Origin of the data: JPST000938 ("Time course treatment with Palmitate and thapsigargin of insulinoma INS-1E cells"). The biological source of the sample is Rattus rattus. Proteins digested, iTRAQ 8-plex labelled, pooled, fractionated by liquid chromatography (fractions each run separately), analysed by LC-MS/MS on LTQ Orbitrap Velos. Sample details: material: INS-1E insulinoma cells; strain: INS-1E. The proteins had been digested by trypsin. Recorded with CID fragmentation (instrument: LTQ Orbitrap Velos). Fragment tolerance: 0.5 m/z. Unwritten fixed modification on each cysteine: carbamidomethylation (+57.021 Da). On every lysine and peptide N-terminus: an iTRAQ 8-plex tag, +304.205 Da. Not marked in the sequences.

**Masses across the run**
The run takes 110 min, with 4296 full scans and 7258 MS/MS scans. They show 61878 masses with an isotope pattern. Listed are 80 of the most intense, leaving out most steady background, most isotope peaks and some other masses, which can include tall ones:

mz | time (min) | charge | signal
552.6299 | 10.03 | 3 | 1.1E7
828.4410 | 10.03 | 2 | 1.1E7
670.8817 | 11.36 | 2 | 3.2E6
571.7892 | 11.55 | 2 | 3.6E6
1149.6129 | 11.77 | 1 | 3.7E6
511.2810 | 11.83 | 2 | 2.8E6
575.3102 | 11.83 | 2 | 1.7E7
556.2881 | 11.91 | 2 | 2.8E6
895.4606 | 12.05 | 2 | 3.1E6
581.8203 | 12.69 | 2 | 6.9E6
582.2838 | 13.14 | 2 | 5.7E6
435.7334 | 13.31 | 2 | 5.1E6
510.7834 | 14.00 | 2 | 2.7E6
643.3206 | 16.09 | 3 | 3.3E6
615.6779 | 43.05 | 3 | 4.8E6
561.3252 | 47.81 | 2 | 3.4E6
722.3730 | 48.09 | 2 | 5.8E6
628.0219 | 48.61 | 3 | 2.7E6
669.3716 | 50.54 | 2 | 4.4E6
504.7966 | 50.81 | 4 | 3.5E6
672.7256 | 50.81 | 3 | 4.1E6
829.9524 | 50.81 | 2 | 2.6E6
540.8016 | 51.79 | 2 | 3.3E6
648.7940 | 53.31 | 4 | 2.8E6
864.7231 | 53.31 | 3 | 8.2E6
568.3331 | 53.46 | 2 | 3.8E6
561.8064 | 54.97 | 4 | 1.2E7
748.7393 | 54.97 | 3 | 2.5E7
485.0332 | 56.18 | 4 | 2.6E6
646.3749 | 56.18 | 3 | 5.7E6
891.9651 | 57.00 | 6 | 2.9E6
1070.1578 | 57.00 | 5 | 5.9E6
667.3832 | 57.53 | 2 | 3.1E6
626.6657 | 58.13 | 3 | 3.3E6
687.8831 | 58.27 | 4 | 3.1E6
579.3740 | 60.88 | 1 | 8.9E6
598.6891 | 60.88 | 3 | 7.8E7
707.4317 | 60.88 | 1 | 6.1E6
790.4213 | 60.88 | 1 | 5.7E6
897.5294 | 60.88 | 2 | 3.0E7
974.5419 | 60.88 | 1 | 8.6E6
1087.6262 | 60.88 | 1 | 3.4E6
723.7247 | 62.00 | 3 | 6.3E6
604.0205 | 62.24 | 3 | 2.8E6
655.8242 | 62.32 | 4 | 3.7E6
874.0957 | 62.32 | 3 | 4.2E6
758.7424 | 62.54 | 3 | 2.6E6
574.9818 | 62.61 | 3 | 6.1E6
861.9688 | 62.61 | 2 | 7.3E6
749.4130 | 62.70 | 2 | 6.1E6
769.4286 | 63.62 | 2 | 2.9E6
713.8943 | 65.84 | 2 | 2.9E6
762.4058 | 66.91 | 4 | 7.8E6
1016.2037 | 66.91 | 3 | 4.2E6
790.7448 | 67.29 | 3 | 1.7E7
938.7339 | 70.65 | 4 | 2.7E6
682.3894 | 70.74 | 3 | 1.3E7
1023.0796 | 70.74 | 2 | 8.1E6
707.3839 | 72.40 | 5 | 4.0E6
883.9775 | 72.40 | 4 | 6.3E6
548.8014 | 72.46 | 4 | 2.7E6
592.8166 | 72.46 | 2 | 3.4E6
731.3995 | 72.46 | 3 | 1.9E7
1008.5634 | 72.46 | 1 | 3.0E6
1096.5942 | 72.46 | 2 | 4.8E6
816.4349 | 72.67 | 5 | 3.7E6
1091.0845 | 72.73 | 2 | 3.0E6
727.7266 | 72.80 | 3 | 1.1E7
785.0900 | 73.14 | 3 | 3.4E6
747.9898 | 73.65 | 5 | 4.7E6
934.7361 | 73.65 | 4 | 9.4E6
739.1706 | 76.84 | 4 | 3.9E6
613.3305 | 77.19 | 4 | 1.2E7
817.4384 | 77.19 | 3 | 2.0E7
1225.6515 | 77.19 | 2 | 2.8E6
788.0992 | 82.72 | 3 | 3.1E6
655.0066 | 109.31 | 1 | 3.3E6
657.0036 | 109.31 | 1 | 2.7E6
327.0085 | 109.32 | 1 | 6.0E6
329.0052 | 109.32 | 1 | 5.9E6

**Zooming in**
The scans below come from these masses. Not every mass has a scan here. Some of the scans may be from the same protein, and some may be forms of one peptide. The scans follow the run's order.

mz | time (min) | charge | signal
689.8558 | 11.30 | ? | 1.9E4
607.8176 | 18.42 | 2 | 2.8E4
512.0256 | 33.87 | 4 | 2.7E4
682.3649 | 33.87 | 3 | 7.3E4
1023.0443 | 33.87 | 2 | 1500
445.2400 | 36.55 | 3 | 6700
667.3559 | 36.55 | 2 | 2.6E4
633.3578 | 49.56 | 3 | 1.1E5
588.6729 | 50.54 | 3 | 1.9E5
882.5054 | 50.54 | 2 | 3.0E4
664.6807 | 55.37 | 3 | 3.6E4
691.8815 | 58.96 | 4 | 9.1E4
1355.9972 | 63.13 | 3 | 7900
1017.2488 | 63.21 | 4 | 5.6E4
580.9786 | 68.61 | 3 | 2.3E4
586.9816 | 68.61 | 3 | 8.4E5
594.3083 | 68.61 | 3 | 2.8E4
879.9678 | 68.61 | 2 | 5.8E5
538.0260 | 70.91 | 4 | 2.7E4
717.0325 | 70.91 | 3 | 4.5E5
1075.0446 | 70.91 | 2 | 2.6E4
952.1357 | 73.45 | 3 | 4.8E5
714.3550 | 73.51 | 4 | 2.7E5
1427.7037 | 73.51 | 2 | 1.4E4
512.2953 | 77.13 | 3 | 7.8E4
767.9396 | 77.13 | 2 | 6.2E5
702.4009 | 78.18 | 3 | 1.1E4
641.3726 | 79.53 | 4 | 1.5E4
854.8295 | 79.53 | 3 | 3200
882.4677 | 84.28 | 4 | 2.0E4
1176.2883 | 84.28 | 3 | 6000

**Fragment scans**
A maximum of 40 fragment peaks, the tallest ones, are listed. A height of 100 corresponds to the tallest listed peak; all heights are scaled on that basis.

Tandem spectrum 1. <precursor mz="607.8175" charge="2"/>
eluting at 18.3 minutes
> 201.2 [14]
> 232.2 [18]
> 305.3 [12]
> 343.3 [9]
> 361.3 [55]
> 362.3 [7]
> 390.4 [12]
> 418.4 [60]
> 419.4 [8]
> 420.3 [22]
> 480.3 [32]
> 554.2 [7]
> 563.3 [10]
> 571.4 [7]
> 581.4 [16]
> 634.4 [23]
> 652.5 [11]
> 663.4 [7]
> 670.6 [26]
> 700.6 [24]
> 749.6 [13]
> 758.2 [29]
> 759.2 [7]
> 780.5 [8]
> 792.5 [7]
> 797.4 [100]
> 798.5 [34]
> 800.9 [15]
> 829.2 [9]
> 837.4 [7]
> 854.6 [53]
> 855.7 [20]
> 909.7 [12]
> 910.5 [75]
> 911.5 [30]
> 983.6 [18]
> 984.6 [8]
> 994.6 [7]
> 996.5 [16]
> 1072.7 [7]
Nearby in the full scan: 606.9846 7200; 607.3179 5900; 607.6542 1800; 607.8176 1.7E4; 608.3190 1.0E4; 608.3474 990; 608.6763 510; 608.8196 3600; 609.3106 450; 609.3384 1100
Peak assignments:
ion	m/z
y2	232.2
y3	361.3
y5	563.3
y6	634.4
y7	797.4
b1	418.4
b2	581.4
b3	652.5
b5	854.6
b6	983.6
y3-H2O	343.3
y7-NH3	780.5
a1	390.4
y3 iso1	362.3
b1 iso1	419.4
y7 iso1	798.5
b5 iso1	855.7
b6 iso1	984.6
Interpretation: IYASDEGR
ID confidence: 0.85
Could also be: something unlisted - 0.15
From: Inositol hexakisphosphate and diphosphoinositol-pentakisphosphate kinase 1 (Ppip5k1, P0C644, Rattus norvegicus)

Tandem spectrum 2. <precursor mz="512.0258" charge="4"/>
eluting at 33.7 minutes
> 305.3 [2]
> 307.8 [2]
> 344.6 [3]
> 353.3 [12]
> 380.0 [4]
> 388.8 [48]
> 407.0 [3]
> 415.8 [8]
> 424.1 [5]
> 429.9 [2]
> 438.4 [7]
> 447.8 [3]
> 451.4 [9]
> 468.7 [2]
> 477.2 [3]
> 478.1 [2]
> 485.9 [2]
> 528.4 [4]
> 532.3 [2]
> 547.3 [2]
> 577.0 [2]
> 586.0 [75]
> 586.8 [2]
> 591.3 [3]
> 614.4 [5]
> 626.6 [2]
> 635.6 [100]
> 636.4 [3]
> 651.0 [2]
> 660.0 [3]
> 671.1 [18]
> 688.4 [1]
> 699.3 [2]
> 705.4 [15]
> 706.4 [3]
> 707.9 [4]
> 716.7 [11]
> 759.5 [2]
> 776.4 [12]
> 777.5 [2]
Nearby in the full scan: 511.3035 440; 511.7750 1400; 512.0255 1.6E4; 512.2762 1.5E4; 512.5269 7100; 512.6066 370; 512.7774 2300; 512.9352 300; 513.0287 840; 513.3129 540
Peak assignments:
ion	m/z
y1	451.4
y2	614.4
y2++	307.8
y6++	528.4
y7++	586.0
y8++	635.6
y9++	671.1
b2	477.2
b3	591.3
b4	705.4
b4++	353.3
b5	776.4
b5++	388.8
b6++	438.4
b10++	660.0
b11++	716.7
b4 iso1	706.4
b5 iso1	777.5
Interpretation: GDNNAVDDRGLYK
ID confidence: 0.99
From: Signal peptidase complex catalytic subunit SEC11A (Sec11a, P42667, Rattus norvegicus)

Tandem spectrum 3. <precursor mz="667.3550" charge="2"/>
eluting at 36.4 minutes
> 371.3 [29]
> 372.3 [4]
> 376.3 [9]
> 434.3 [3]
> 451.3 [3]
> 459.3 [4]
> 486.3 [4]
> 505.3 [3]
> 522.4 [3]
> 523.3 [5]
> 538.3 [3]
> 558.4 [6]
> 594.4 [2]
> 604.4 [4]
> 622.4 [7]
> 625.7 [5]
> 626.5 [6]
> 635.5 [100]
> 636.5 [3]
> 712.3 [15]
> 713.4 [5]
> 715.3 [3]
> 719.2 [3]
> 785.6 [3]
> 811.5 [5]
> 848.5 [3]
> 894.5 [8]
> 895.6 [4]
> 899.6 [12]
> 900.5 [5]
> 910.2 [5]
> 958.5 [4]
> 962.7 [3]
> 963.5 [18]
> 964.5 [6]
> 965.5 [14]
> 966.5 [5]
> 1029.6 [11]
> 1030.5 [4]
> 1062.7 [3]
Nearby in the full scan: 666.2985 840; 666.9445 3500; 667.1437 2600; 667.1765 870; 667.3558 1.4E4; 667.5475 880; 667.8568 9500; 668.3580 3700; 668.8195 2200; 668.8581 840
Peak assignments:
ion	m/z
y3	371.3
y4	486.3
y6	712.3
y7	811.5
y8	958.5
b1	376.3
b2	523.3
b3	622.4
b5	848.5
b6	963.5
b7	1062.7
b2-H2O	505.3
b3-H2O	604.4
a3	594.4
y3 iso1	372.3
y6 iso1	713.4
b6 iso1	964.5
Interpretation: AM[+15.9949]VPEDVPR
ID confidence: 0.99
From: Histone-lysine N-methyltransferase 2B (Kmt2b, A0A0G2K1E3, Rattus norvegicus)

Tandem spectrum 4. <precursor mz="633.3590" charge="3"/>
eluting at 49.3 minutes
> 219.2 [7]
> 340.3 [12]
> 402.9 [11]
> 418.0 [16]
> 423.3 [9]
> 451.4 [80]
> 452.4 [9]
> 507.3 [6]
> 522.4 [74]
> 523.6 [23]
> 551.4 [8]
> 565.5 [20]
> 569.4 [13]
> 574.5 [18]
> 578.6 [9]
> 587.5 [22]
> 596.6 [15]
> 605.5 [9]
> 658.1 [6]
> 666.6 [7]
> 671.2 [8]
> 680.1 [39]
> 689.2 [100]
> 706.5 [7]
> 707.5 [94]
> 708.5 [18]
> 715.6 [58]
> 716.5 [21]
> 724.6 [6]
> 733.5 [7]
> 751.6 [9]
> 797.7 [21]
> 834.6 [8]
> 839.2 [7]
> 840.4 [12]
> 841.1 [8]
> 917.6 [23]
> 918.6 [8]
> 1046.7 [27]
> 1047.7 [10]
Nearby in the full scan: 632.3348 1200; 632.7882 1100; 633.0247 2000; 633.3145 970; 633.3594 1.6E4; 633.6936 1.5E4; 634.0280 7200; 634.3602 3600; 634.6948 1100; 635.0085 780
Peak assignments:
ion	m/z
y1	451.4
y2	522.4
y4	751.6
y8++	596.6
b2	507.3
b4	707.5
b5++	402.9
b6	917.6
b7	1046.7
b8++	574.5
b10++	689.2
b11++	724.6
y3-H2O	605.5
y4-H2O	733.5
y5-H2O	834.6
y8-H2O++	587.5
b8-H2O++	565.5
b10-H2O++	680.1
b11-H2O++	715.6
y1 iso1	452.4
y2 iso1	523.6
b4 iso1	708.5
b6 iso1	918.6
b7 iso1	1047.7
Interpretation: SDSLPLETQTAK
ID confidence: 0.99
From: Crystallin beta-gamma domain containing 3 (Crybg3, M0RDY6, Rattus norvegicus)

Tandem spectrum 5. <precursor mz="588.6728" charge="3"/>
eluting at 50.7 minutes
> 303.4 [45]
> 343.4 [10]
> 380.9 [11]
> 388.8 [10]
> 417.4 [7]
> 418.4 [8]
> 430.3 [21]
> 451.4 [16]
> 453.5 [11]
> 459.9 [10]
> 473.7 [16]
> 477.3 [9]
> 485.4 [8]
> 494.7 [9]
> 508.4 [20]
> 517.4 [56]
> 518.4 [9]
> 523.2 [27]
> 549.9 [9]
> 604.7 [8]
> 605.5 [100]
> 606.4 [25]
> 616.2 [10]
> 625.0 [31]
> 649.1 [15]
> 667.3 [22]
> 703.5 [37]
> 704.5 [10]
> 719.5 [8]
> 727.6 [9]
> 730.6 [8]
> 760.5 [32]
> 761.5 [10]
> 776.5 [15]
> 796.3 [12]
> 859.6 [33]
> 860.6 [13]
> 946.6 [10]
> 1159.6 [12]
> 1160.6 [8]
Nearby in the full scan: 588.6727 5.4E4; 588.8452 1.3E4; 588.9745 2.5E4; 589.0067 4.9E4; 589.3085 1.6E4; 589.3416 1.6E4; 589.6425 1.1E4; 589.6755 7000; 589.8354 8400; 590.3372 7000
Peak assignments:
ion	m/z
y1	451.4
y2	508.4
y3	605.5
y3++	303.4
y4	719.5
y5	776.5
y5++	388.8
y6++	453.5
b2	477.3
b4	703.5
b5	760.5
b5++	380.9
b6	859.6
b6++	430.3
b9	1159.6
y3 iso1	606.4
b4 iso1	704.5
b5 iso1	761.5
b6 iso1	860.6
b9 iso1	1160.6
Interpretation: GDIIGVEGNPGK
ID confidence: 0.99
From: Lysine--tRNA ligase (Kars1, Q5XIM7, Rattus norvegicus)

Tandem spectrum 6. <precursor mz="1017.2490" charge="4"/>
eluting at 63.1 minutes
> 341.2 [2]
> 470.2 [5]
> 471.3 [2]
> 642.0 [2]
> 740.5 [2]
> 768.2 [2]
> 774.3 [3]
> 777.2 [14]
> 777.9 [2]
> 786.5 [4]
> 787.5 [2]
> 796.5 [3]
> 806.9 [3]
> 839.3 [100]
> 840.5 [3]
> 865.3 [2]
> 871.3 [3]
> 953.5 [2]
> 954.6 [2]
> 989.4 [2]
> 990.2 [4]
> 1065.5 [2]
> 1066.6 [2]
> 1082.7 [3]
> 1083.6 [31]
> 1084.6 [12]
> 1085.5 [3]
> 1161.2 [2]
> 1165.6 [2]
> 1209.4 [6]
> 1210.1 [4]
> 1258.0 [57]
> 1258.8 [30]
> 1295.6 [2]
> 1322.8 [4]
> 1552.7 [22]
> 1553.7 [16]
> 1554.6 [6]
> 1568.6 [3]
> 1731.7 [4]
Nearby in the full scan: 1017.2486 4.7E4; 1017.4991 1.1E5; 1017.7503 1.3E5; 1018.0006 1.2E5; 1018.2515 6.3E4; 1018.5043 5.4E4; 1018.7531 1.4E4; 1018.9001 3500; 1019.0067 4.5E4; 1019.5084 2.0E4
Peak assignments:
ion	m/z
y7	786.5
y20+++	774.3
y21++	1209.4
y21+++	806.9
y22++	1258.0
b5	796.5
b7	954.6
b8	1083.6
b10	1295.6
b12	1552.7
b12++	777.2
y7 iso1	787.5
b8 iso1	1084.6
b12 iso1	1553.7
Interpretation: ASFGEGTEPDQEPPPPYQEQVPVPVYHPTPSQTR
ID confidence: 0.90
From: RING finger protein 11 (Rnf11, A6JYZ1, Rattus norvegicus)

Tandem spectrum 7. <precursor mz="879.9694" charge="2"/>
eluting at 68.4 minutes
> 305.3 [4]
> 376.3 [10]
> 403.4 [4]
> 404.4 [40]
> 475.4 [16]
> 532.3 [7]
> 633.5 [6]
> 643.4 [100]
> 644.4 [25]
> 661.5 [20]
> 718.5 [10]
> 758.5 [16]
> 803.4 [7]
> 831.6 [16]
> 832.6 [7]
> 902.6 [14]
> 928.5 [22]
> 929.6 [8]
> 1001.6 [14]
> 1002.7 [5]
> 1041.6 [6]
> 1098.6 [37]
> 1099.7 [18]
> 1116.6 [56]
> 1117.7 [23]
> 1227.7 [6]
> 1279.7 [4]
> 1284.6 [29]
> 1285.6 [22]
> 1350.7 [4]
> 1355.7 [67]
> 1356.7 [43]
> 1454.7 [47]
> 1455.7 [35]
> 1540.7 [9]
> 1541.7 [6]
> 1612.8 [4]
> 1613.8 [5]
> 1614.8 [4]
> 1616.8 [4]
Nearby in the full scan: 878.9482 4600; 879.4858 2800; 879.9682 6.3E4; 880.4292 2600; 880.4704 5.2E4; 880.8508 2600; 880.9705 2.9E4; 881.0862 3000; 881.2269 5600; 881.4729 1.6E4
Peak assignments:
ion	m/z
y5	643.4
y6	758.5
y8	928.5
y9	1041.6
y10	1098.6
y11	1227.7
y12	1284.6
y13	1355.7
b1	404.4
b2	475.4
b3	532.3
b4	661.5
b5	718.5
b6	831.6
b7	902.6
b8	1001.6
b9	1116.6
b10	1279.7
b11	1350.7
a1	376.3
a4	633.5
a6	803.4
y5 iso1	644.4
b6 iso1	832.6
y8 iso1	929.6
b8 iso1	1002.7
y10 iso1	1099.7
b9 iso1	1117.7
y12 iso1	1285.6
y13 iso1	1356.7
Interpretation: VAGEGLAVDYAFSR
ID confidence: 0.99
From: AP-3 complex subunit beta (Ap3b2, A0ABK0LE23, Rattus norvegicus)

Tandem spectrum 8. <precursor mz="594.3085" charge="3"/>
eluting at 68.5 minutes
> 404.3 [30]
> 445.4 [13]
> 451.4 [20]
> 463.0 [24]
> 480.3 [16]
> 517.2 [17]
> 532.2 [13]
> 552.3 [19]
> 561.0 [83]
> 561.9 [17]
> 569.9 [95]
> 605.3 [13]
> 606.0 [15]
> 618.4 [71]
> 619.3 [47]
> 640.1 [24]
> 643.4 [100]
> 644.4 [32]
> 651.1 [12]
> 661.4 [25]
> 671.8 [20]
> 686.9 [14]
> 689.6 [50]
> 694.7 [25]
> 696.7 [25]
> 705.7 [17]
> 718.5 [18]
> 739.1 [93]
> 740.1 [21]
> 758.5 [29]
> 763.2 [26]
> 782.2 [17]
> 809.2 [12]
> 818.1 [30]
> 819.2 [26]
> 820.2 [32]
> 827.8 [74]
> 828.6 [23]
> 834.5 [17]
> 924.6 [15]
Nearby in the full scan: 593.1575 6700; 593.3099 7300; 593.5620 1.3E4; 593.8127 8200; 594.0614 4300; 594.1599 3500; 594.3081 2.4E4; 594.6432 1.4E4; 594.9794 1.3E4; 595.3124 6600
Peak assignments: none made
Interpretation: not identified

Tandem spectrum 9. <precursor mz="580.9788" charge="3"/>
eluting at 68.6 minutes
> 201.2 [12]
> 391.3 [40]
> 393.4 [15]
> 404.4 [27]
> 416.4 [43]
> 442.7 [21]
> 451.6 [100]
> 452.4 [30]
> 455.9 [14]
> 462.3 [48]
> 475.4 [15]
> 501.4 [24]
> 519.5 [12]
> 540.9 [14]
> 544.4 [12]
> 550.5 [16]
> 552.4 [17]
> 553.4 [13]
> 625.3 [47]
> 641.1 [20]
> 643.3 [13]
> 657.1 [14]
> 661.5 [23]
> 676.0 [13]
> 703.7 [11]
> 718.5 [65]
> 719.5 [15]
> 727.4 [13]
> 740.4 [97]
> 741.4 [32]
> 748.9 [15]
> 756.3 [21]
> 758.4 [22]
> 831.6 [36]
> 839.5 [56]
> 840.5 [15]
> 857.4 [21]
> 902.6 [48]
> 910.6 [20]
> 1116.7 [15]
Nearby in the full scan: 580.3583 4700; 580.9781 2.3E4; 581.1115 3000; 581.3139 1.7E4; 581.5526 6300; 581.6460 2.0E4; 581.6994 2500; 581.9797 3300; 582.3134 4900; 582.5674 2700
Compared with scan 7, the neutral mass is about 18.01 Da lighter. The peaks in common include that scan's b1, b2, b4, b5, b6, b7 and b9. Moved by the same mass: that scan's y5 to 625.3, y6 to 740.4, y8 to 910.6.
Peak assignments:
ion	m/z
y3	391.3
y4	462.3
y5	625.3
y6	740.4
y7	839.5
y8	910.6
y8++	455.9
y10++	540.9
b1	404.4
b2	475.4
b4	661.5
b5	718.5
b6	831.6
b6++	416.4
b7	902.6
b7++	451.6
b8++	501.4
b9	1116.7
b11++	676.0
b5 iso1	719.5
y6 iso1	741.4
y7 iso1	840.5
Interpretation: VAGEGLAVDYAFS[-18.0106]R
ID confidence: 0.85
Could also be: something unlisted - 0.15
From: AP-3 complex subunit beta (Ap3b2, A0ABK0LE23, Rattus norvegicus)

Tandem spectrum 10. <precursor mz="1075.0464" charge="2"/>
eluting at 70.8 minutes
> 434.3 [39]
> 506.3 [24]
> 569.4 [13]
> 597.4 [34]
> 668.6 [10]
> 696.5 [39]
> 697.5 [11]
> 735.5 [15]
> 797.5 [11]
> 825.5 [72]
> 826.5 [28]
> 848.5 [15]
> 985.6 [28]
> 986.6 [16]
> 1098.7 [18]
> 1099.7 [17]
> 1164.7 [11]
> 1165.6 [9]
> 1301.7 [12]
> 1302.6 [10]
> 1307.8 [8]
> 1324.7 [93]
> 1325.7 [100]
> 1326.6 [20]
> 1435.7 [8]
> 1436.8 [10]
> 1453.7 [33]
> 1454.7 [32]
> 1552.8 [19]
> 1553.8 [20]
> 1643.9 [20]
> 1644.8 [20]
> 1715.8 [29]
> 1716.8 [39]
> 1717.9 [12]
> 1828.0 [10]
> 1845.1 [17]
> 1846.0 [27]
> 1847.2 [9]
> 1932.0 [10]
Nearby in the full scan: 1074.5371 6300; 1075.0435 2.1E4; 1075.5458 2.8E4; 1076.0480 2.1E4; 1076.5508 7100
Peak assignments:
ion	m/z
y3	506.3
y5	735.5
y6	848.5
y7	985.6
y8	1098.7
y10	1324.7
y11	1453.7
y12	1552.8
y13	1715.8
b1	434.3
b2	597.4
b3	696.5
b4	825.5
b7	1164.7
b8	1301.7
b11	1643.9
y10-NH3	1307.8
y11-H2O	1435.7
y11-NH3	1436.8
a2	569.4
a4	797.5
b3 iso1	697.5
b4 iso1	826.5
y7 iso1	986.6
b7 iso1	1165.6
b8 iso1	1302.6
y11 iso1	1454.7
y12 iso1	1553.8
b11 iso1	1644.8
Interpretation: EYVEPELHINDLW[+31.9898]R
ID confidence: 0.85
Could also be: something unlisted - 0.15
From: SPT6 homolog, histone chaperone and transcription elongation factor (Supt6h, F1LR36, Rattus norvegicus)

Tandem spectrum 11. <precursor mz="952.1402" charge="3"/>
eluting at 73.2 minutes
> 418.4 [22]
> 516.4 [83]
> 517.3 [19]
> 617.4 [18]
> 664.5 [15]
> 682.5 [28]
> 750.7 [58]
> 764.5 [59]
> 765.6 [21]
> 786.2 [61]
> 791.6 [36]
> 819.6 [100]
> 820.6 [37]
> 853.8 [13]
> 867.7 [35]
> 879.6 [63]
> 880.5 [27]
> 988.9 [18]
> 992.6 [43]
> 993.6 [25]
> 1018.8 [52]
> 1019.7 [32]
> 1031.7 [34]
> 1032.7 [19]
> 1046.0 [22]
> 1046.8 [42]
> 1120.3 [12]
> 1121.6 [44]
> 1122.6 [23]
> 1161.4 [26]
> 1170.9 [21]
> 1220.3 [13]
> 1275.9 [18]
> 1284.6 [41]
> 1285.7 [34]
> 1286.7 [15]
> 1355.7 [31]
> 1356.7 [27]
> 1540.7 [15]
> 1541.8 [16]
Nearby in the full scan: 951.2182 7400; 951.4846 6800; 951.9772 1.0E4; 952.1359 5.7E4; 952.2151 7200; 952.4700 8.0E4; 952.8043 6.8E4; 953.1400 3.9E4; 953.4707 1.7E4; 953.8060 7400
Peak assignments:
ion	m/z
y4	516.4
y5	617.4
y6	764.5
y7	879.6
y8	992.6
y9	1121.6
y10	1284.6
y11	1355.7
y18++	1018.8
b1	418.4
b3	682.5
b4	819.6
b6	1031.7
b11++	750.7
b12++	786.2
b13++	867.7
b15++	988.9
b16++	1046.0
b3-H2O	664.5
b18-H2O++	1161.4
a4	791.6
y4 iso1	517.3
y6 iso1	765.6
b4 iso1	820.6
y7 iso1	880.5
y8 iso1	993.6
b6 iso1	1032.7
y9 iso1	1122.6
y10 iso1	1285.7
y11 iso1	1356.7
Interpretation: ITYHPDGPEGQAYEIDFTPPFR
ID confidence: 0.99
From: Lysine--tRNA ligase (Kars1, Q5XIM7, Rattus norvegicus)

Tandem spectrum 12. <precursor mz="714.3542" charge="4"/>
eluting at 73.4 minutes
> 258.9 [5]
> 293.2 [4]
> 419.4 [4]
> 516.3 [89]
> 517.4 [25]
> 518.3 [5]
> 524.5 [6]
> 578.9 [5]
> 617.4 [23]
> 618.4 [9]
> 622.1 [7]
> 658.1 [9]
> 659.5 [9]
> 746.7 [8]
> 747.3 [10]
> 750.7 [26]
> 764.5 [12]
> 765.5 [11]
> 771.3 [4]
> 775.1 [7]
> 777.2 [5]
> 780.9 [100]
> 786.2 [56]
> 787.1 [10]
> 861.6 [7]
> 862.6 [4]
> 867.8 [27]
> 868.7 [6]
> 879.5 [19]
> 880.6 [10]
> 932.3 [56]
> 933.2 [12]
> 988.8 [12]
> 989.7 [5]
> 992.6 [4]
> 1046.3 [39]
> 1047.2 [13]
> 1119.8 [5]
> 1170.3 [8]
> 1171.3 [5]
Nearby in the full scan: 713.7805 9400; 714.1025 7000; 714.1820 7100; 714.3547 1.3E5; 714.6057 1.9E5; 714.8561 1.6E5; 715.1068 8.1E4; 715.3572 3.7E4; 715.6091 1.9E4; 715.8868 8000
Same neutral mass as scan 11, in a different charge state and at about the same time. Recurring here: that scan's b13++, b15++, b16++, y4, y5, y6, y7 and y8.
Peak assignments:
ion	m/z
y3	419.4
y4	516.3
y4++	258.9
y5	617.4
y6	764.5
y7	879.5
y8	992.6
y13++	771.3
b9++	658.1
b11++	750.7
b12++	786.2
b13++	867.8
b14++	932.3
b15++	988.8
b16++	1046.3
b17++	1119.8
b18++	1170.3
y7-H2O	861.6
y4 iso1	517.4
y5 iso1	618.4
y7 iso1	880.6
Interpretation: ITYHPDGPEGQAYEIDFTPPFR
ID confidence: 0.90
From: Lysine--tRNA ligase (Kars1, Q5XIM7, Rattus norvegicus)

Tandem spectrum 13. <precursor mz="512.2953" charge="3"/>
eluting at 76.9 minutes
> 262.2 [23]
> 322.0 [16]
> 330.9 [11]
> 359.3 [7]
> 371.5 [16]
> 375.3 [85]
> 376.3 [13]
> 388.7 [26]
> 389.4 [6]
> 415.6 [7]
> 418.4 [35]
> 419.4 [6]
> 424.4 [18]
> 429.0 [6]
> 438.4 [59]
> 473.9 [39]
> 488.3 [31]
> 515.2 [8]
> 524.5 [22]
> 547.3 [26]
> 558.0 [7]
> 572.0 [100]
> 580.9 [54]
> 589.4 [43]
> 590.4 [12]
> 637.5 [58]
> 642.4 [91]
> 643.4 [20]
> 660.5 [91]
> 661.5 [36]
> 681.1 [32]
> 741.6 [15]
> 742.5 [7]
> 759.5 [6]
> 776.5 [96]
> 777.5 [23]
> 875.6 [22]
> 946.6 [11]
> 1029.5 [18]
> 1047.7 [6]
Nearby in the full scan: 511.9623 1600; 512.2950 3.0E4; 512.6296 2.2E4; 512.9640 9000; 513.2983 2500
Peak assignments:
ion	m/z
y2	262.2
y3	375.3
y4	488.3
y5	589.4
y6	660.5
y6++	330.9
y7	759.5
b1	418.4
b2	547.3
b4	776.5
b4++	388.7
b5	875.6
b5++	438.4
b6	946.6
b6++	473.9
b7	1047.7
b7++	524.5
b8++	580.9
b9++	637.5
b10++	681.1
y6-H2O++	322.0
y7-H2O++	371.5
y8-H2O++	429.0
b7-H2O	1029.5
b7-H2O++	515.2
b8-H2O++	572.0
y3 iso1	376.3
b1 iso1	419.4
y5 iso1	590.4
b4 iso1	777.5
Interpretation: IENDVATILSR
ID confidence: 0.99
From: Actin-binding protein WASF1 (Wasf1, Q5BJU7, Rattus norvegicus)

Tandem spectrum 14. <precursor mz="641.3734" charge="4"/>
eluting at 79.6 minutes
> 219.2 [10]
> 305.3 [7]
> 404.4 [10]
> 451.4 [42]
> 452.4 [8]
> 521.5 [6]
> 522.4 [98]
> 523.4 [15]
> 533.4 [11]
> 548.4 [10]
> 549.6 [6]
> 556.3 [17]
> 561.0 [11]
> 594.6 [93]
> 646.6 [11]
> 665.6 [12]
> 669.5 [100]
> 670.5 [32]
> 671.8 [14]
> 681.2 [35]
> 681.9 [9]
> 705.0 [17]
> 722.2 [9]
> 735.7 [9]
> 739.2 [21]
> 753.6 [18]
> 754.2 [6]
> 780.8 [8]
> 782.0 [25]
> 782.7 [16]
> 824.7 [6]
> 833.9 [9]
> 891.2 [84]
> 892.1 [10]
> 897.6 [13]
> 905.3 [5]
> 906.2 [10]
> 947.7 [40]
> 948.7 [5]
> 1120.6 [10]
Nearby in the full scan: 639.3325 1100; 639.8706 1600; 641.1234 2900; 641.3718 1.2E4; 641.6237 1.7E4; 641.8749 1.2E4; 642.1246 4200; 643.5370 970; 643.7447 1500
Peak assignments:
ion	m/z
y1	451.4
y2	522.4
y3	669.5
y5	897.6
y6++	665.6
y7++	722.2
b1	404.4
b2	533.4
b3	646.6
b7	1120.6
b7++	561.0
b9++	833.9
b10++	891.2
b11++	947.7
b9-H2O++	824.7
y1 iso1	452.4
y2 iso1	523.4
y3 iso1	670.5
Interpretation: VELSEEELKDLFAK
ID confidence: 0.99
From: X-ray repair cross-complementing protein 6 (G22p1, Q8VIB1, Rattus norvegicus)

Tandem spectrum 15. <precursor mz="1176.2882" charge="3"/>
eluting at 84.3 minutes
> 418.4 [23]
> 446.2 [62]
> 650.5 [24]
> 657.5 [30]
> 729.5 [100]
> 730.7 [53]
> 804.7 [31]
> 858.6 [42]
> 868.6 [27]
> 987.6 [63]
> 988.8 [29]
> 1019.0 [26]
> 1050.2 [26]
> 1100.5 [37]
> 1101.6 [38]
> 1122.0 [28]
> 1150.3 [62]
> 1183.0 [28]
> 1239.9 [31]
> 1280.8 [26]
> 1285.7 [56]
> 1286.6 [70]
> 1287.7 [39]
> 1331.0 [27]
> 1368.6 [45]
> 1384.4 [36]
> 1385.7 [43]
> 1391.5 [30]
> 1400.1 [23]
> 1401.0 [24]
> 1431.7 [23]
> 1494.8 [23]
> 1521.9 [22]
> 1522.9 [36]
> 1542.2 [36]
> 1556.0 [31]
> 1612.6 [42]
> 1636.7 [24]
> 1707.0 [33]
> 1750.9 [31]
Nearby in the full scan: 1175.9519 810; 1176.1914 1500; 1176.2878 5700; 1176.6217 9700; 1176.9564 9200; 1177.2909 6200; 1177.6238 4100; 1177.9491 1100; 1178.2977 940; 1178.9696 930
Peak assignments:
ion	m/z
y4	446.2
y7	729.5
y8	858.6
y9	987.6
y10	1100.5
y12	1285.7
y13	1384.4
y14	1521.9
b1	418.4
b5	868.6
b9	1280.8
b11	1494.8
b13	1707.0
b18++	1122.0
b23++	1400.1
y7 iso1	730.7
y9 iso1	988.8
Interpretation: LGVM[+15.9949]FPSLDTLVLANNHVNAIEEPADSLAR
ID confidence: 0.90
From: Tubulin-specific chaperone cofactor E-like protein (Tbcel, Q5PQJ7, Rattus norvegicus)

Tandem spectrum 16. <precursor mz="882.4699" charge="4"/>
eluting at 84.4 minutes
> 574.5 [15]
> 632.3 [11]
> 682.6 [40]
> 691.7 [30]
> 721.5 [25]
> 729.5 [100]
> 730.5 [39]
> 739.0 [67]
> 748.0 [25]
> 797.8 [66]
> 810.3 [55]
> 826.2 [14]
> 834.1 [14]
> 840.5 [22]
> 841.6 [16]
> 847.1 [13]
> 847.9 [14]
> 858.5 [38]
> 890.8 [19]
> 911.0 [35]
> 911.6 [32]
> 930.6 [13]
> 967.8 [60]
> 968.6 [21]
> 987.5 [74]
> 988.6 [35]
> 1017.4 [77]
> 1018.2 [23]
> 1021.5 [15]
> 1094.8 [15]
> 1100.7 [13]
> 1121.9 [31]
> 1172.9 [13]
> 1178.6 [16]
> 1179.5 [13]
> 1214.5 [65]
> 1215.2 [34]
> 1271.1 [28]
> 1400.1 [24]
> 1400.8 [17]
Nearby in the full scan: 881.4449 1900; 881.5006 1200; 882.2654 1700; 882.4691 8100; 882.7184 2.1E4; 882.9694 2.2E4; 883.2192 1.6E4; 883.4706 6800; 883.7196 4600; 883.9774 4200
The same neutral mass as scan 15, at another charge and at about the same time. The peaks in common include that scan's b18++, b23++, y7, y8, y9 and y10.
Peak assignments:
ion	m/z
y6	632.3
y7	729.5
y8	858.5
y9	987.5
y10	1100.7
y17++	911.0
y18++	967.8
y19++	1017.4
b3	574.5
b4	721.5
b11++	748.0
b18++	1121.9
b19++	1178.6
b20++	1214.5
b21++	1271.1
b23++	1400.1
y22-H2O++	1172.9
y8-H2O or a5	840.5
y7 iso1	730.5
y9 iso1	988.6
Interpretation: LGVM[+15.9949]FPSLDTLVLANNHVNAIEEPADSLAR
ID confidence: 0.90
From: Tubulin-specific chaperone cofactor E-like protein (Tbcel, Q5PQJ7, Rattus norvegicus)

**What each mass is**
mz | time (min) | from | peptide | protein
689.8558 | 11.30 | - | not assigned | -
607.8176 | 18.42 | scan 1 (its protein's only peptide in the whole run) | IYASDEGR | Ppip5k1 (rests on one peptide)
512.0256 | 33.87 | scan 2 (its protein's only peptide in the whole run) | GDNNAVDDRGLYK | Sec11a (rests on one peptide)
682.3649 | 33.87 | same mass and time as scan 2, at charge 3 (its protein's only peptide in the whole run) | GDNNAVDDRGLYK | Sec11a (rests on one peptide)
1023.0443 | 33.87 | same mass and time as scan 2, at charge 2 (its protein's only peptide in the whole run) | GDNNAVDDRGLYK | Sec11a (rests on one peptide)
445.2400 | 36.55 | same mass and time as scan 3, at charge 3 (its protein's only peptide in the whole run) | AM[+15.9949]VPEDVPR | Kmt2b (rests on one peptide)
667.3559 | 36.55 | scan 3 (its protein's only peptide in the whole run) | AM[+15.9949]VPEDVPR | Kmt2b (rests on one peptide)
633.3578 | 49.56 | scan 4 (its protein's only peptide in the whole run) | SDSLPLETQTAK | Crybg3 (rests on one peptide)
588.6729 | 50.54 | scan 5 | GDIIGVEGNPGK | Kars1
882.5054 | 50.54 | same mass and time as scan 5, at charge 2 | GDIIGVEGNPGK | Kars1
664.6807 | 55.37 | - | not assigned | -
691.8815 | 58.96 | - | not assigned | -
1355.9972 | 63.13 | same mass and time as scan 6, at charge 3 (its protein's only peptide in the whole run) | ASFGEGTEPDQEPPPPYQEQVPVPVYHPTPSQTR | Rnf11 (rests on one peptide)
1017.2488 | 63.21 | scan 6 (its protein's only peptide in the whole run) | ASFGEGTEPDQEPPPPYQEQVPVPVYHPTPSQTR | Rnf11 (rests on one peptide)
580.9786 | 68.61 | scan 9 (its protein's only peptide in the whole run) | VAGEGLAVDYAFS[-18.0106]R | Ap3b2 (rests on one peptide)
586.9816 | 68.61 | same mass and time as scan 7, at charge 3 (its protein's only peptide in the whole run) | VAGEGLAVDYAFSR | Ap3b2 (rests on one peptide)
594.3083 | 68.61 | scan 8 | not assigned | -
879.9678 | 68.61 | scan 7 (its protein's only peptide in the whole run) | VAGEGLAVDYAFSR | Ap3b2 (rests on one peptide)
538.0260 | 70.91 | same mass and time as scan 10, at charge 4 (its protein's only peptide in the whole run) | EYVEPELHINDLW[+31.9898]R | Supt6h (rests on one peptide)
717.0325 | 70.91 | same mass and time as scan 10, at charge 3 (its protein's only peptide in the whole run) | EYVEPELHINDLW[+31.9898]R | Supt6h (rests on one peptide)
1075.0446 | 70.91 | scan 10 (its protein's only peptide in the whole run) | EYVEPELHINDLW[+31.9898]R | Supt6h (rests on one peptide)
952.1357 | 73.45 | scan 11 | ITYHPDGPEGQAYEIDFTPPFR | Kars1
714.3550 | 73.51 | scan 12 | ITYHPDGPEGQAYEIDFTPPFR | Kars1
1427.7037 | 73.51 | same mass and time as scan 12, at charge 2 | ITYHPDGPEGQAYEIDFTPPFR | Kars1
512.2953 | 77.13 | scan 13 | IENDVATILSR | Wasf1
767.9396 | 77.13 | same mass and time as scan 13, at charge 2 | IENDVATILSR | Wasf1
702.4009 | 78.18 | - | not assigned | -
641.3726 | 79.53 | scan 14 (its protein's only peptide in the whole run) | VELSEEELKDLFAK | G22p1 (rests on one peptide)
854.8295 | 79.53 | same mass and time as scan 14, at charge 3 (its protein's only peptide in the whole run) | VELSEEELKDLFAK | G22p1 (rests on one peptide)
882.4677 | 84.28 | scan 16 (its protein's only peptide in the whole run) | LGVM[+15.9949]FPSLDTLVLANNHVNAIEEPADSLAR | Tbcel (rests on one peptide)
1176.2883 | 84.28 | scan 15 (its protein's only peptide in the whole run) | LGVM[+15.9949]FPSLDTLVLANNHVNAIEEPADSLAR | Tbcel (rests on one peptide)

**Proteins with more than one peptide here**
- Scans 5, 11 and 12: 2 peptides of Lysine--tRNA ligase (Kars1, Q5XIM7, Rattus norvegicus). These scans cover residues 208-219 and 400-421 of its 626 residues.